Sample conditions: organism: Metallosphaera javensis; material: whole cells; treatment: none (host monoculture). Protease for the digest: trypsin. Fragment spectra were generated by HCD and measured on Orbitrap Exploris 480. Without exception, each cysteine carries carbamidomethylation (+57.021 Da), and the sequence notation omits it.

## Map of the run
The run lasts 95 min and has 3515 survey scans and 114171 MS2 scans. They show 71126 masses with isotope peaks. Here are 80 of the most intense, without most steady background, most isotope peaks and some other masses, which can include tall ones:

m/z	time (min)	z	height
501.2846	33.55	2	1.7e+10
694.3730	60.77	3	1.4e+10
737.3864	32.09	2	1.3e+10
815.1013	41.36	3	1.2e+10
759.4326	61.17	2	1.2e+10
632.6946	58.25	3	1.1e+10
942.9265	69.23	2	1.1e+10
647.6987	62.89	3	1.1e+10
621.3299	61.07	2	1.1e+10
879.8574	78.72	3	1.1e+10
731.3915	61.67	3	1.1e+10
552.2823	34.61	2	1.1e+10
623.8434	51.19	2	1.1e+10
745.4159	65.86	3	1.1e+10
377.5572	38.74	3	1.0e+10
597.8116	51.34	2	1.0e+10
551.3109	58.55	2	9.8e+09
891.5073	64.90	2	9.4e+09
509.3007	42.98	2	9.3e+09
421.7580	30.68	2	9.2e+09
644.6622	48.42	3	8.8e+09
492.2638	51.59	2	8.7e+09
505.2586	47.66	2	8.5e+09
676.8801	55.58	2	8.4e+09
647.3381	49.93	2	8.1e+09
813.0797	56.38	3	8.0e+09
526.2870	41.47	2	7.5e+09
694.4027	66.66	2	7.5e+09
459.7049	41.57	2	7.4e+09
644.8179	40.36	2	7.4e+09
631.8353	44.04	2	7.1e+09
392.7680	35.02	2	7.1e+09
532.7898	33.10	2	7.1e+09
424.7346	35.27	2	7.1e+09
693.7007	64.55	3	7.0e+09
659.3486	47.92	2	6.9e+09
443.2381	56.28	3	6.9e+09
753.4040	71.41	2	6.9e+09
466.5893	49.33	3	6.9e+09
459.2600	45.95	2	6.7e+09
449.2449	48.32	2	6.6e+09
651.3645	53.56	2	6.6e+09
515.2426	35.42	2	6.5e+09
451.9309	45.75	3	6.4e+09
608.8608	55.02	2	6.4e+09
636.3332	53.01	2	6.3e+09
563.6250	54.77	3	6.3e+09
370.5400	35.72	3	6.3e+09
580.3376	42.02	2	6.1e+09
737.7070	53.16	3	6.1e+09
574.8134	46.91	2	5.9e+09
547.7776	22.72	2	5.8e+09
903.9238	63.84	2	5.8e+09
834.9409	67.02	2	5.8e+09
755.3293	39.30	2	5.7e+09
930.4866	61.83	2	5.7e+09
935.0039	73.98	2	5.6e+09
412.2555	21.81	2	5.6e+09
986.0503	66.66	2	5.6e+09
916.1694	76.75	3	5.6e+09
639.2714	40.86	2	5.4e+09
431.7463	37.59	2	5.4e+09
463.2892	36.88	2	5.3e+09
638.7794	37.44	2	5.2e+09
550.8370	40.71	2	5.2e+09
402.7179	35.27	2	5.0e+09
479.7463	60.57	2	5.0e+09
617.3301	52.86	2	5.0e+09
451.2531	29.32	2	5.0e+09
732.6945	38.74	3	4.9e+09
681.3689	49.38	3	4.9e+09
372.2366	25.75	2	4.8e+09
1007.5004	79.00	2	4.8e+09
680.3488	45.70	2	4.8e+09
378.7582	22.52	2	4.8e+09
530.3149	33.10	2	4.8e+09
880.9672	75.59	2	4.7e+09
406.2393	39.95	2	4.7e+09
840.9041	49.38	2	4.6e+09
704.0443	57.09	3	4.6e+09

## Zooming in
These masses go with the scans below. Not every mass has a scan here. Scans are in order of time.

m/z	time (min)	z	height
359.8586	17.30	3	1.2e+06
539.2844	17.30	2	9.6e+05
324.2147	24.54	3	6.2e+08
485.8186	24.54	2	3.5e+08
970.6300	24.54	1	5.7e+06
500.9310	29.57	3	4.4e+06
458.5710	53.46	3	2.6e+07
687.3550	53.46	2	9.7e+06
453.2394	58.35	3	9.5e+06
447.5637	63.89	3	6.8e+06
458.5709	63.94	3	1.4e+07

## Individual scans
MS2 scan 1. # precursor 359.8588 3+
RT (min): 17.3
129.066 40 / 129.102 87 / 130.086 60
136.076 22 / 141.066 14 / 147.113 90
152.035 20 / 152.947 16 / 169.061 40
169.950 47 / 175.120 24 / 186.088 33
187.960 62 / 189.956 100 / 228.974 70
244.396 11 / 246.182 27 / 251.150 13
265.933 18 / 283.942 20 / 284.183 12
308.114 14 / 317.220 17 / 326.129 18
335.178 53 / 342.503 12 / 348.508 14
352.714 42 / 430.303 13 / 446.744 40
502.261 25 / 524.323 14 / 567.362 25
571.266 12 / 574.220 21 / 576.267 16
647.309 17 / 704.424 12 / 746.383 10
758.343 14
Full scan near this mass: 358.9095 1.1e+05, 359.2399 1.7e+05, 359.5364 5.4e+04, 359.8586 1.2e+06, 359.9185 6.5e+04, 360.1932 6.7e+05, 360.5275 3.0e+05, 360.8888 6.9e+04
Peak annotations:
m/z 147.113: y1 +K
m/z 246.182: y2 +V
m/z 317.220: y3 +A
m/z 430.303: y4 +L
m/z 567.362: y5 +H
m/z 284.183: y5 2+
m/z 704.424: y6 +H
m/z 352.714: y6 2+
m/z 446.744: y8 2+ +GM
m/z 186.088: b2 +GQ
m/z 129.102: y1-H2O
m/z 130.086: y1-NH3
m/z 502.261: y9-NH3 2+
m/z 169.061: b2-NH3
m/z 326.129: internal-GMH
Assignment: GQGMHHLAVK, secure, 99%

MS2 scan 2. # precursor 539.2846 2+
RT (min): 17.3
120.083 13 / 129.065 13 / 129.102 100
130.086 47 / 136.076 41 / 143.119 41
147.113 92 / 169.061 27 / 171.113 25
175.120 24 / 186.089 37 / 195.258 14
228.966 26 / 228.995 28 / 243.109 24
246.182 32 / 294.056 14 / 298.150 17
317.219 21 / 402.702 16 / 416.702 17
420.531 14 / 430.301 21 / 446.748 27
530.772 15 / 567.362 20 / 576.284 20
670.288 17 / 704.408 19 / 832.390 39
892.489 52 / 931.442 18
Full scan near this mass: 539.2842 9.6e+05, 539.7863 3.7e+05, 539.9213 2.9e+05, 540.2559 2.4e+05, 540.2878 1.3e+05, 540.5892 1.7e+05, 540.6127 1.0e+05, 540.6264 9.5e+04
Same neutral mass as scan 1, at another charge and at about the same time. The peaks in common include scan 1's b2, y1, y2, y3, y4, y5, y6 and y8 2+.
Peak annotations:
m/z 147.113: y1 +K
m/z 246.182: y2 +V
m/z 317.219: y3 +A
m/z 430.301: y4 +L
m/z 567.362: y5 +H
m/z 704.408: y6 +H
m/z 892.489: y8 +GM
m/z 446.748: y8 2+
m/z 186.089: b2 +GQ
m/z 243.109: b3 +G
m/z 832.390: b8
m/z 416.702: b8 2+
m/z 931.442: b9 +V
m/z 129.102: y1-H2O
m/z 130.086: y1-NH3
m/z 169.061: b2-NH3
m/z 530.772: precursor-NH3 2+
m/z 143.119: internal-AV-CO
m/z 171.113: internal-AV
Assignment: GQGMHHLAVK, secure, 99%

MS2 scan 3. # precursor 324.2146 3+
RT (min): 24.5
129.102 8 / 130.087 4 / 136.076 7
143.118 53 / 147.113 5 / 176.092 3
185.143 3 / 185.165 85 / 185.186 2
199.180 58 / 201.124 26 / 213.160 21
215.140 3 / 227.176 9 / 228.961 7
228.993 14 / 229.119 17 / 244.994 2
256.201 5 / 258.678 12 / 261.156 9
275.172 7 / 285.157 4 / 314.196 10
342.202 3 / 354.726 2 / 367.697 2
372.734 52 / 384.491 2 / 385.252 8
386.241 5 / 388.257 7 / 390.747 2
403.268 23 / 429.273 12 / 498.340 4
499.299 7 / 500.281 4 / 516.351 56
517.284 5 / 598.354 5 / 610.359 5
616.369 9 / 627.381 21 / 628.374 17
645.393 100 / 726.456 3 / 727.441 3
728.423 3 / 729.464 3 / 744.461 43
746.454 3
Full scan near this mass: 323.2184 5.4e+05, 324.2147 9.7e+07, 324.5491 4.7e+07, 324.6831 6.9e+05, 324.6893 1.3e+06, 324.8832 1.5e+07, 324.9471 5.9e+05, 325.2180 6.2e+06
Peak annotations:
m/z 147.113: y1 +K
m/z 261.156: y2 +N
m/z 403.268: y3 +K[Methyl]
m/z 516.351: y4 +I
m/z 258.678: y4 2+
m/z 645.393: y5 +E
m/z 744.461: y6 +V
m/z 372.734: y6 2+
m/z 429.273: y7 2+ +I
m/z 227.176: b2 +II
m/z 129.102: y1-H2O
m/z 130.087: y1-NH3
m/z 386.241: y3-NH3
m/z 498.340: y4-H2O
m/z 627.381: y5-H2O
m/z 628.374: y5-NH3
m/z 314.196: y5-H2O 2+
m/z 726.456: y6-H2O
m/z 727.441: y6-NH3
m/z 199.180: a2
m/z 185.165: internal-IV-CO
m/z 201.124: internal-VE-CO
m/z 213.160: internal-IV
m/z 229.119: internal-VE
m/z 256.201: internal-IK[Methyl]
m/z 342.202: internal-IVE
Assignment: IIVEIK[Methyl]NK, probable, 85%

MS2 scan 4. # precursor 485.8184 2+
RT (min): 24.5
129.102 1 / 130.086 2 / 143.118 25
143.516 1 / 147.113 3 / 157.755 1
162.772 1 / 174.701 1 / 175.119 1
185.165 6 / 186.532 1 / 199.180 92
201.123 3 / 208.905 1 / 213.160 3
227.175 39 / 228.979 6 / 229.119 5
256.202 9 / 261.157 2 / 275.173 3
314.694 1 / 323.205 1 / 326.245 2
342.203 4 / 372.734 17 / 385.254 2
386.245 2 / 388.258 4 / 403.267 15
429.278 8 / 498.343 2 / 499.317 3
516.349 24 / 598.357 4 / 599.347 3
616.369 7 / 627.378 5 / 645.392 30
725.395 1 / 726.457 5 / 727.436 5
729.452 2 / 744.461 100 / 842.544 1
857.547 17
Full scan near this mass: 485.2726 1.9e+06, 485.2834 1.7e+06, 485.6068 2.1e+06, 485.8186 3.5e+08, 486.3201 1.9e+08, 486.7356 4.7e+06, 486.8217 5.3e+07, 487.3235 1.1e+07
The same neutral mass as scan 3, at another charge and at about the same time. Shared peaks include that scan's y1, y2, y3, y4, y5, y6, y6 2+ and y7 2+.
Peak annotations:
m/z 147.113: y1 +K
m/z 261.157: y2 +N
m/z 403.267: y3 +K[Methyl]
m/z 516.349: y4 +I
m/z 645.392: y5 +E
m/z 323.205: y5 2+
m/z 744.461: y6 +V
m/z 372.734: y6 2+
m/z 857.547: y7 +I
m/z 429.278: y7 2+
m/z 227.175: b2 +II
m/z 326.245: b3 +V
m/z 129.102: y1-H2O
m/z 130.086: y1-NH3
m/z 385.254: y3-H2O
m/z 386.245: y3-NH3
m/z 498.343: y4-H2O
m/z 627.378: y5-H2O
m/z 726.457: y6-H2O
m/z 727.436: y6-NH3
m/z 199.180: a2
m/z 185.165: internal-IV-CO
m/z 201.123: internal-VE-CO
m/z 213.160: internal-IV
m/z 229.119: internal-VE
m/z 256.202: internal-IK[Methyl]
m/z 342.203: internal-IVE
Assignment: IIVEIK[Methyl]NK, probable, 90%

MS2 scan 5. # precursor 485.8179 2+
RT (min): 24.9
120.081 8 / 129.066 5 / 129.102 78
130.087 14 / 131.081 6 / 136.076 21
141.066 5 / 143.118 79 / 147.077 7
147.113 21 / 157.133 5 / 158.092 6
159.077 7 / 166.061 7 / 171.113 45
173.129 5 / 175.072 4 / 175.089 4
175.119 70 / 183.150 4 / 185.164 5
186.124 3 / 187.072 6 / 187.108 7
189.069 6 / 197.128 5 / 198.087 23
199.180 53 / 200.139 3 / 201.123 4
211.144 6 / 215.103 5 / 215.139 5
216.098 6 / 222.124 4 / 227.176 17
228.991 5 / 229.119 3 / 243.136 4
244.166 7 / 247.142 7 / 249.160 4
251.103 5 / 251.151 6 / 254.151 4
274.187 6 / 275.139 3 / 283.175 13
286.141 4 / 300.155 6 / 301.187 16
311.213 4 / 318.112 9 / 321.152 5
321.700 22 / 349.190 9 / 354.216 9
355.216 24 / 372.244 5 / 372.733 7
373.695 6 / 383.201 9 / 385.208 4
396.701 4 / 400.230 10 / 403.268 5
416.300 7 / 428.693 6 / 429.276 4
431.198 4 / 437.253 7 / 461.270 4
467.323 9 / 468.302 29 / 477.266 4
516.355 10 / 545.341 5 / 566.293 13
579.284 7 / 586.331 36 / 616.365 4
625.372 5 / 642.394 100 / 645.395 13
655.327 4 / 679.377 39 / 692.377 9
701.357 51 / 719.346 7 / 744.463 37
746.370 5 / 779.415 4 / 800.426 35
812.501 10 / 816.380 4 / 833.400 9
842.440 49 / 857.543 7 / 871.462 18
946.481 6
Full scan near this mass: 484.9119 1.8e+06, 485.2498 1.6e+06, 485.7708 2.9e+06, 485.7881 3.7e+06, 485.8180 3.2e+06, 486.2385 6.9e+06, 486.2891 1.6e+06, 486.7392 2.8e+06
Peak annotations:
m/z 147.113: y1 +K
m/z 403.268: y3 +K[Methyl]N
m/z 516.355: y4 +I
m/z 645.395: y5 +E
m/z 744.463: y6 +V
m/z 372.733: y6 2+
m/z 857.543: y7 +I
m/z 429.276: y7 2+
m/z 227.176: b2 +II
m/z 129.102: y1-H2O
m/z 130.087: y1-NH3
m/z 199.180: a2
Assignment: IIVEIK[Methyl]NK, uncertain, 40%

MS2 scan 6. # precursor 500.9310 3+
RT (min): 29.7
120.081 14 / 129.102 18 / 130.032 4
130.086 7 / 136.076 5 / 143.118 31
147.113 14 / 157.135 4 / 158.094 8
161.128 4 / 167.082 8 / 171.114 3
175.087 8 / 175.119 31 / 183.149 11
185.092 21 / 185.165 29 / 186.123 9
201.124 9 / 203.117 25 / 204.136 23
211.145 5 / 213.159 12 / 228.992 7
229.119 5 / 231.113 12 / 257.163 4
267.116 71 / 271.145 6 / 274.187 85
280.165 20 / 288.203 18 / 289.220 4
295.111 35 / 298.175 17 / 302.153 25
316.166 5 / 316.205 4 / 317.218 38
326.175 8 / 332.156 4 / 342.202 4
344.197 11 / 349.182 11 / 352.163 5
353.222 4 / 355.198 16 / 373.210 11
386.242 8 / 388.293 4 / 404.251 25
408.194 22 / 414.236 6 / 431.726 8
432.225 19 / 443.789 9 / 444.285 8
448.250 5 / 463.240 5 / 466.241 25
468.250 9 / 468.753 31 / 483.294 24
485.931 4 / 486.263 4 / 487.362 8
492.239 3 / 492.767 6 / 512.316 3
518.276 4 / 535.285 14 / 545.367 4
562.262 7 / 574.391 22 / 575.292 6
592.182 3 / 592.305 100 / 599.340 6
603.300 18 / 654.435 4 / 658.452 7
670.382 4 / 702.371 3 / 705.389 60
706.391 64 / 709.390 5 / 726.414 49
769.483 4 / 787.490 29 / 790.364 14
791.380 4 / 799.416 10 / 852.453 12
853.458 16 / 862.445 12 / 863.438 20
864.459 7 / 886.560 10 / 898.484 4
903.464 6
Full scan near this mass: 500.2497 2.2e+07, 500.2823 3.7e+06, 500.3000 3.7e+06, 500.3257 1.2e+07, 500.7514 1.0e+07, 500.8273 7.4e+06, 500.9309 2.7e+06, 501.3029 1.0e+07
Peak annotations:
m/z 175.119: y1 +R
m/z 466.241: y4 +GSF
m/z 603.300: y5 +H
m/z 302.153: y5 2+
m/z 702.371: y6 +V
m/z 463.240: y12 3+
m/z 599.340: b5
m/z 670.382: b6 +A
m/z 799.416: b7 +E
m/z 898.484: b8 +V
m/z 518.276: b9 2+ +H
m/z 158.094: y1-NH3
m/z 353.222: b3-H2O
m/z 120.081: imm F
Assignment: LK[Methyl]DLDAEVHGSFR, outside chance, 20%; LKD[Methyl]LDAEVHGSFR, outside chance, 15%
These differ only in where the modification sits.

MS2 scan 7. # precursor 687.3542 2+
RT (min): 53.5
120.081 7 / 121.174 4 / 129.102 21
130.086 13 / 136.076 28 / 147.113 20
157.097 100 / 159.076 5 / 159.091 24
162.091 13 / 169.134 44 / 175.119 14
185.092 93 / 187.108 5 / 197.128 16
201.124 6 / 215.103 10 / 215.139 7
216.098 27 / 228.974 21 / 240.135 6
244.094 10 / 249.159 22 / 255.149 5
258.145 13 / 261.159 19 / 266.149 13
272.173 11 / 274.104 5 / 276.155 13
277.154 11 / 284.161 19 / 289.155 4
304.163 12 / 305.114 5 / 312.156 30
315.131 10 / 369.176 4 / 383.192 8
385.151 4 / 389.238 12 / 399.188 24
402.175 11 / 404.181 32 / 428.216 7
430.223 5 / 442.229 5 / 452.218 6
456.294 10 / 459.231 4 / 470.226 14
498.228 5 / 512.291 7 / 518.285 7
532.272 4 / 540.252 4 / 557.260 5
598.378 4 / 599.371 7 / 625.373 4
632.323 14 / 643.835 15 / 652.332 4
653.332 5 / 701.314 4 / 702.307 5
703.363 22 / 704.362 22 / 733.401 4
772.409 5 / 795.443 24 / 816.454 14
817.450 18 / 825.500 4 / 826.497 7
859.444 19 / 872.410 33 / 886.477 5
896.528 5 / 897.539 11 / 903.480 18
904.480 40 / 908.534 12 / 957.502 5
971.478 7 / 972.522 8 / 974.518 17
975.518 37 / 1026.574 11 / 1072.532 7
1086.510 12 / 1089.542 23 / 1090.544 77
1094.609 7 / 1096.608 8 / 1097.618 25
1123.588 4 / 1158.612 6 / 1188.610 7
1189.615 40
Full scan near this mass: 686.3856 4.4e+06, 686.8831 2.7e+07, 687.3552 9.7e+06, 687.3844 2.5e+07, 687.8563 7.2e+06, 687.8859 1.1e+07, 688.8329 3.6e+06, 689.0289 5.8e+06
Peak annotations:
m/z 175.119: y1 +R
m/z 512.291: y4 +SHL
m/z 625.373: y5 +L
m/z 772.409: y6 +M[Oxidation]
m/z 859.444: y7 +S
m/z 430.223: y7 2+
m/z 972.522: y8 +L
m/z 1158.612: y9 +W
m/z 216.098: b2 +TN
m/z 402.175: b3 +W
m/z 1086.510: b9
m/z 795.443: y7-CH4SO
m/z 908.534: y8-CH4SO
m/z 1094.609: y9-CH4SO
m/z 385.151: b3-NH3
m/z 498.228: b4-NH3
m/z 159.091: imm W
Assignment: TNWLSM[Oxidation]LSHLR, probable, 90%

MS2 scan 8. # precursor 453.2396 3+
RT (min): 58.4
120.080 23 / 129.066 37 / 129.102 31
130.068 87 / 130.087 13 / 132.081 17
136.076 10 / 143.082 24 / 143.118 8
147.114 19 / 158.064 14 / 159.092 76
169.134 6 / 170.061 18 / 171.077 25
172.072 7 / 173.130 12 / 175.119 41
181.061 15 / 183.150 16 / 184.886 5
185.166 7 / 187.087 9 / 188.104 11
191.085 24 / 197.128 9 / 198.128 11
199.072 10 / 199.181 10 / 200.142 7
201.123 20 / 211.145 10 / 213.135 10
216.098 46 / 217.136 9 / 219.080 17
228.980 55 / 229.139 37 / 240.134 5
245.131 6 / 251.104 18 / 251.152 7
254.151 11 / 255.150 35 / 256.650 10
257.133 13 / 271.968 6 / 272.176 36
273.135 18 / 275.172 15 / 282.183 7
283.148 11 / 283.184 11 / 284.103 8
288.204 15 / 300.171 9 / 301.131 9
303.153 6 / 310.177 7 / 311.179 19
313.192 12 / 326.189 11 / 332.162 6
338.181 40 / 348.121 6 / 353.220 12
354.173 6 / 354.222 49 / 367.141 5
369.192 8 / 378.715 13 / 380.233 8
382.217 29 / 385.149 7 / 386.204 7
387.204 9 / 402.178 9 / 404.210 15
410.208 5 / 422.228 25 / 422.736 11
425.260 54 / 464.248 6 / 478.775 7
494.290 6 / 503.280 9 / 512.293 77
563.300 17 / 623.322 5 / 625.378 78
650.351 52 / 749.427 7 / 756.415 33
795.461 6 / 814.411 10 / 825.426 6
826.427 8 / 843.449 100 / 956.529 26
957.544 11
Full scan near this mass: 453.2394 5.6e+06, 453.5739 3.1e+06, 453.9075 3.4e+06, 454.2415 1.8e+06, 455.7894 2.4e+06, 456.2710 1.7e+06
Compared with scan 7, this peptide measures about 16.00 Da lighter. The peaks in common include scan 7's b2, b3, y1, y4 and y5. Shifted by that mass, divided by the ion's charge: that scan's y6 to 756.415, y7 to 843.449, y7 2+ to 422.228, y8 to 956.529.
Peak annotations:
m/z 175.119: y1 +R
m/z 288.204: y2 +L
m/z 425.260: y3 +H
m/z 213.135: y3 2+
m/z 512.293: y4 +S
m/z 256.650: y4 2+
m/z 625.378: y5 +L
m/z 313.192: y5 2+
m/z 756.415: y6 +M
m/z 378.715: y6 2+
m/z 843.449: y7 +S
m/z 422.228: y7 2+
m/z 956.529: y8 +L
m/z 478.775: y8 2+
m/z 216.098: b2 +TN
m/z 402.178: b3 +W
m/z 494.290: y4-H2O
m/z 825.426: y7-H2O
m/z 826.427: y7-NH3
m/z 563.300: y9-NH3 2+
m/z 199.072: b2-NH3
m/z 385.149: b3-NH3
m/z 188.104: a2
m/z 332.162: internal-LSM
m/z 338.181: internal-LSH
m/z 369.192: internal-WLS-H2O
m/z 387.204: internal-WLS
m/z 159.092: imm W
Assignment: TNWLSMLSHLR, secure, 99%

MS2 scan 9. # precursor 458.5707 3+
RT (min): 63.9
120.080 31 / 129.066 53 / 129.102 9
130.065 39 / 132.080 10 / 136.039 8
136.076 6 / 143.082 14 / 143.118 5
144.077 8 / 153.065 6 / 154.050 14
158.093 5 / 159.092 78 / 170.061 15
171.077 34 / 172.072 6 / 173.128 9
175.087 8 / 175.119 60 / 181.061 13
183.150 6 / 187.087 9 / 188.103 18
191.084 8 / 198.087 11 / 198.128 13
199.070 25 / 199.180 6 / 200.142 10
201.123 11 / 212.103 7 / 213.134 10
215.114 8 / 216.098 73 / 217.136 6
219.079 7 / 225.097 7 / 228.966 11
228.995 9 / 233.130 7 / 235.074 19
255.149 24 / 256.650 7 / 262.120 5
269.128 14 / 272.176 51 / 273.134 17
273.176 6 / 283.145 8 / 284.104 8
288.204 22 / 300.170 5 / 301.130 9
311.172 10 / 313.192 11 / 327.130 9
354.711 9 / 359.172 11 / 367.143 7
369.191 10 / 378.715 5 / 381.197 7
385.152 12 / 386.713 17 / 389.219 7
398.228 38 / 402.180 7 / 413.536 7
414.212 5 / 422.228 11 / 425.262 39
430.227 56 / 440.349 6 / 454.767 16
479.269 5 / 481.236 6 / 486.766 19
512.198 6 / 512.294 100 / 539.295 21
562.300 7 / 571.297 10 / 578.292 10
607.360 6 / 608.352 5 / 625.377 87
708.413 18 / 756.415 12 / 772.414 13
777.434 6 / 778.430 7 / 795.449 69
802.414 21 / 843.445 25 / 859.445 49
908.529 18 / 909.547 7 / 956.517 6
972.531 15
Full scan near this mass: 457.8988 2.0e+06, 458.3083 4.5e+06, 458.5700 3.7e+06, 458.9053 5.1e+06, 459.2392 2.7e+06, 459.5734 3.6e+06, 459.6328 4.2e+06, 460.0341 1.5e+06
Same neutral mass as scan 7, at another charge, but 10 min later. The peaks in common include scan 7's b3, y1, y4, y5, y6, y7, y7 2+ and y8.
Peak annotations:
m/z 175.119: y1 +R
m/z 288.204: y2 +L
m/z 425.262: y3 +H
m/z 213.134: y3 2+
m/z 512.294: y4 +S
m/z 256.650: y4 2+
m/z 625.377: y5 +L
m/z 313.192: y5 2+
m/z 772.414: y6 +M[Oxidation]
m/z 386.713: y6 2+
m/z 859.445: y7 +S
m/z 430.227: y7 2+
m/z 972.531: y8 +L
m/z 486.766: y8 2+
m/z 216.098: b2 +TN
m/z 402.180: b3 +W
m/z 158.093: y1-NH3
m/z 607.360: y5-H2O
m/z 608.352: y5-NH3
m/z 708.413: y6-CH4SO
m/z 354.711: y6-CH4SO 2+
m/z 795.449: y7-CH4SO
m/z 398.228: y7-CH4SO 2+
m/z 908.529: y8-CH4SO
m/z 454.767: y8-CH4SO 2+
m/z 571.297: y9-NH3 2+
m/z 198.087: b2-H2O
m/z 199.070: b2-NH3
m/z 385.152: b3-NH3
m/z 188.103: a2
m/z 173.128: internal-LS-CO
m/z 201.123: internal-LS
m/z 225.097: internal-SH
m/z 235.074: internal-SM[Oxidation]
m/z 272.176: internal-WL-CO
m/z 273.134: internal-NW-CO
m/z 300.170: internal-WL
m/z 301.130: internal-NW
m/z 414.212: internal-NWL
m/z 159.092: imm W
Assignment: TNWLSM[Oxidation]LSHLR, secure, 99%

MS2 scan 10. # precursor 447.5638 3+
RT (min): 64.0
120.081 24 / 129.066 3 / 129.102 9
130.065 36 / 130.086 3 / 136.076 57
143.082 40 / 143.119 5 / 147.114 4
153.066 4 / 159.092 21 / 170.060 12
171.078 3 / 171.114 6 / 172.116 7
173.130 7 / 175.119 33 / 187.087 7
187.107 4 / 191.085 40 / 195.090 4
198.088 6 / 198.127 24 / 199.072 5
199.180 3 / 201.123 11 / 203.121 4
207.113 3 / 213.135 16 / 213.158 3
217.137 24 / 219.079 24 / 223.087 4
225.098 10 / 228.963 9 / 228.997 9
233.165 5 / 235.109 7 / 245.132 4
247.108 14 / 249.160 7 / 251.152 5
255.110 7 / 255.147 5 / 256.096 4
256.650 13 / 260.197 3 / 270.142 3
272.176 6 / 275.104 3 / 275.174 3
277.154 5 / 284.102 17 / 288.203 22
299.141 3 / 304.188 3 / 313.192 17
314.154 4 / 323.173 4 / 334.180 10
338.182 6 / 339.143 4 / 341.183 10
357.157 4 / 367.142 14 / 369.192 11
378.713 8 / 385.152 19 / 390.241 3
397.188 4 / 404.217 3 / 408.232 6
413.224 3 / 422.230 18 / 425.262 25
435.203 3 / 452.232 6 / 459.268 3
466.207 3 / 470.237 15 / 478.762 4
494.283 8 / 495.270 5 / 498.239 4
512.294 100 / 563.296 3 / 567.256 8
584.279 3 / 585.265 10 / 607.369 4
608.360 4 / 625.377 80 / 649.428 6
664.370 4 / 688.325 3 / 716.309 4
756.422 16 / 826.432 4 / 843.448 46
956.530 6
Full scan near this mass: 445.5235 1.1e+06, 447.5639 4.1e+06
Compared with scan 8, the neutral mass is about 17.03 Da lighter. Recurring here: scan 8's y4 2+, y5, y5 2+, y6, y6 2+, y7, y7 2+ and y8. Moved by the same mass: scan 8's b2 to 199.072, b3 to 385.152.
Peak annotations:
m/z 175.119: y1 +R
m/z 288.203: y2 +L
m/z 425.262: y3 +H
m/z 213.135: y3 2+
m/z 512.294: y4 +S
m/z 256.650: y4 2+
m/z 625.377: y5 +L
m/z 313.192: y5 2+
m/z 756.422: y6 +M
m/z 378.713: y6 2+
m/z 843.448: y7 +S
m/z 422.230: y7 2+
m/z 956.530: y8 +L
m/z 199.072: b2 +TN[Ammonia-loss]
m/z 385.152: b3 +W
m/z 498.239: b4 +L
m/z 585.265: b5 +S
m/z 716.309: b6 +M
m/z 408.232: y3-NH3
m/z 494.283: y4-H2O
m/z 495.270: y4-NH3
m/z 607.369: y5-H2O
m/z 608.360: y5-NH3
m/z 304.188: y5-H2O 2+
m/z 826.432: y7-NH3
m/z 413.224: y7-H2O 2+
m/z 563.296: y9-NH3 2+
m/z 367.142: b3-H2O
m/z 567.256: b5-H2O
m/z 171.078: a2
m/z 357.157: a3
m/z 470.237: a4
m/z 173.130: internal-LS-CO
m/z 191.085: internal-SM-CO
m/z 201.123: internal-LS
m/z 217.137: internal-ML-CO
m/z 219.079: internal-SM
m/z 225.098: internal-SH
m/z 245.132: internal-ML
m/z 251.152: internal-HL
m/z 284.102: internal-N[Ammonia-loss]W
m/z 338.182: internal-LSH
m/z 397.188: internal-N[Ammonia-loss]WL
m/z 159.092: imm W
Assignment: TN[Ammonia-loss]WLSMLSHLR, uncertain, 60%

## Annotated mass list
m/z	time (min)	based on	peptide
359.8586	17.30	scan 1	GQGMHHLAVK
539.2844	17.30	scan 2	GQGMHHLAVK
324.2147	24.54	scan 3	IIVEIK[Methyl]NK
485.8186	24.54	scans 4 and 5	IIVEIK[Methyl]NK
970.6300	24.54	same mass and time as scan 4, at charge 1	IIVEIK[Methyl]NK
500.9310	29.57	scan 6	LK[Methyl]DLDAEVHGSFR (only a guess)
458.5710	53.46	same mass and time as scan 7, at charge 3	TNWLSM[Oxidation]LSHLR
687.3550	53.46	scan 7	TNWLSM[Oxidation]LSHLR
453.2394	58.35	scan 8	TNWLSMLSHLR
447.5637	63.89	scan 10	TN[Ammonia-loss]WLSMLSHLR (uncertain)
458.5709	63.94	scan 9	TNWLSM[Oxidation]LSHLR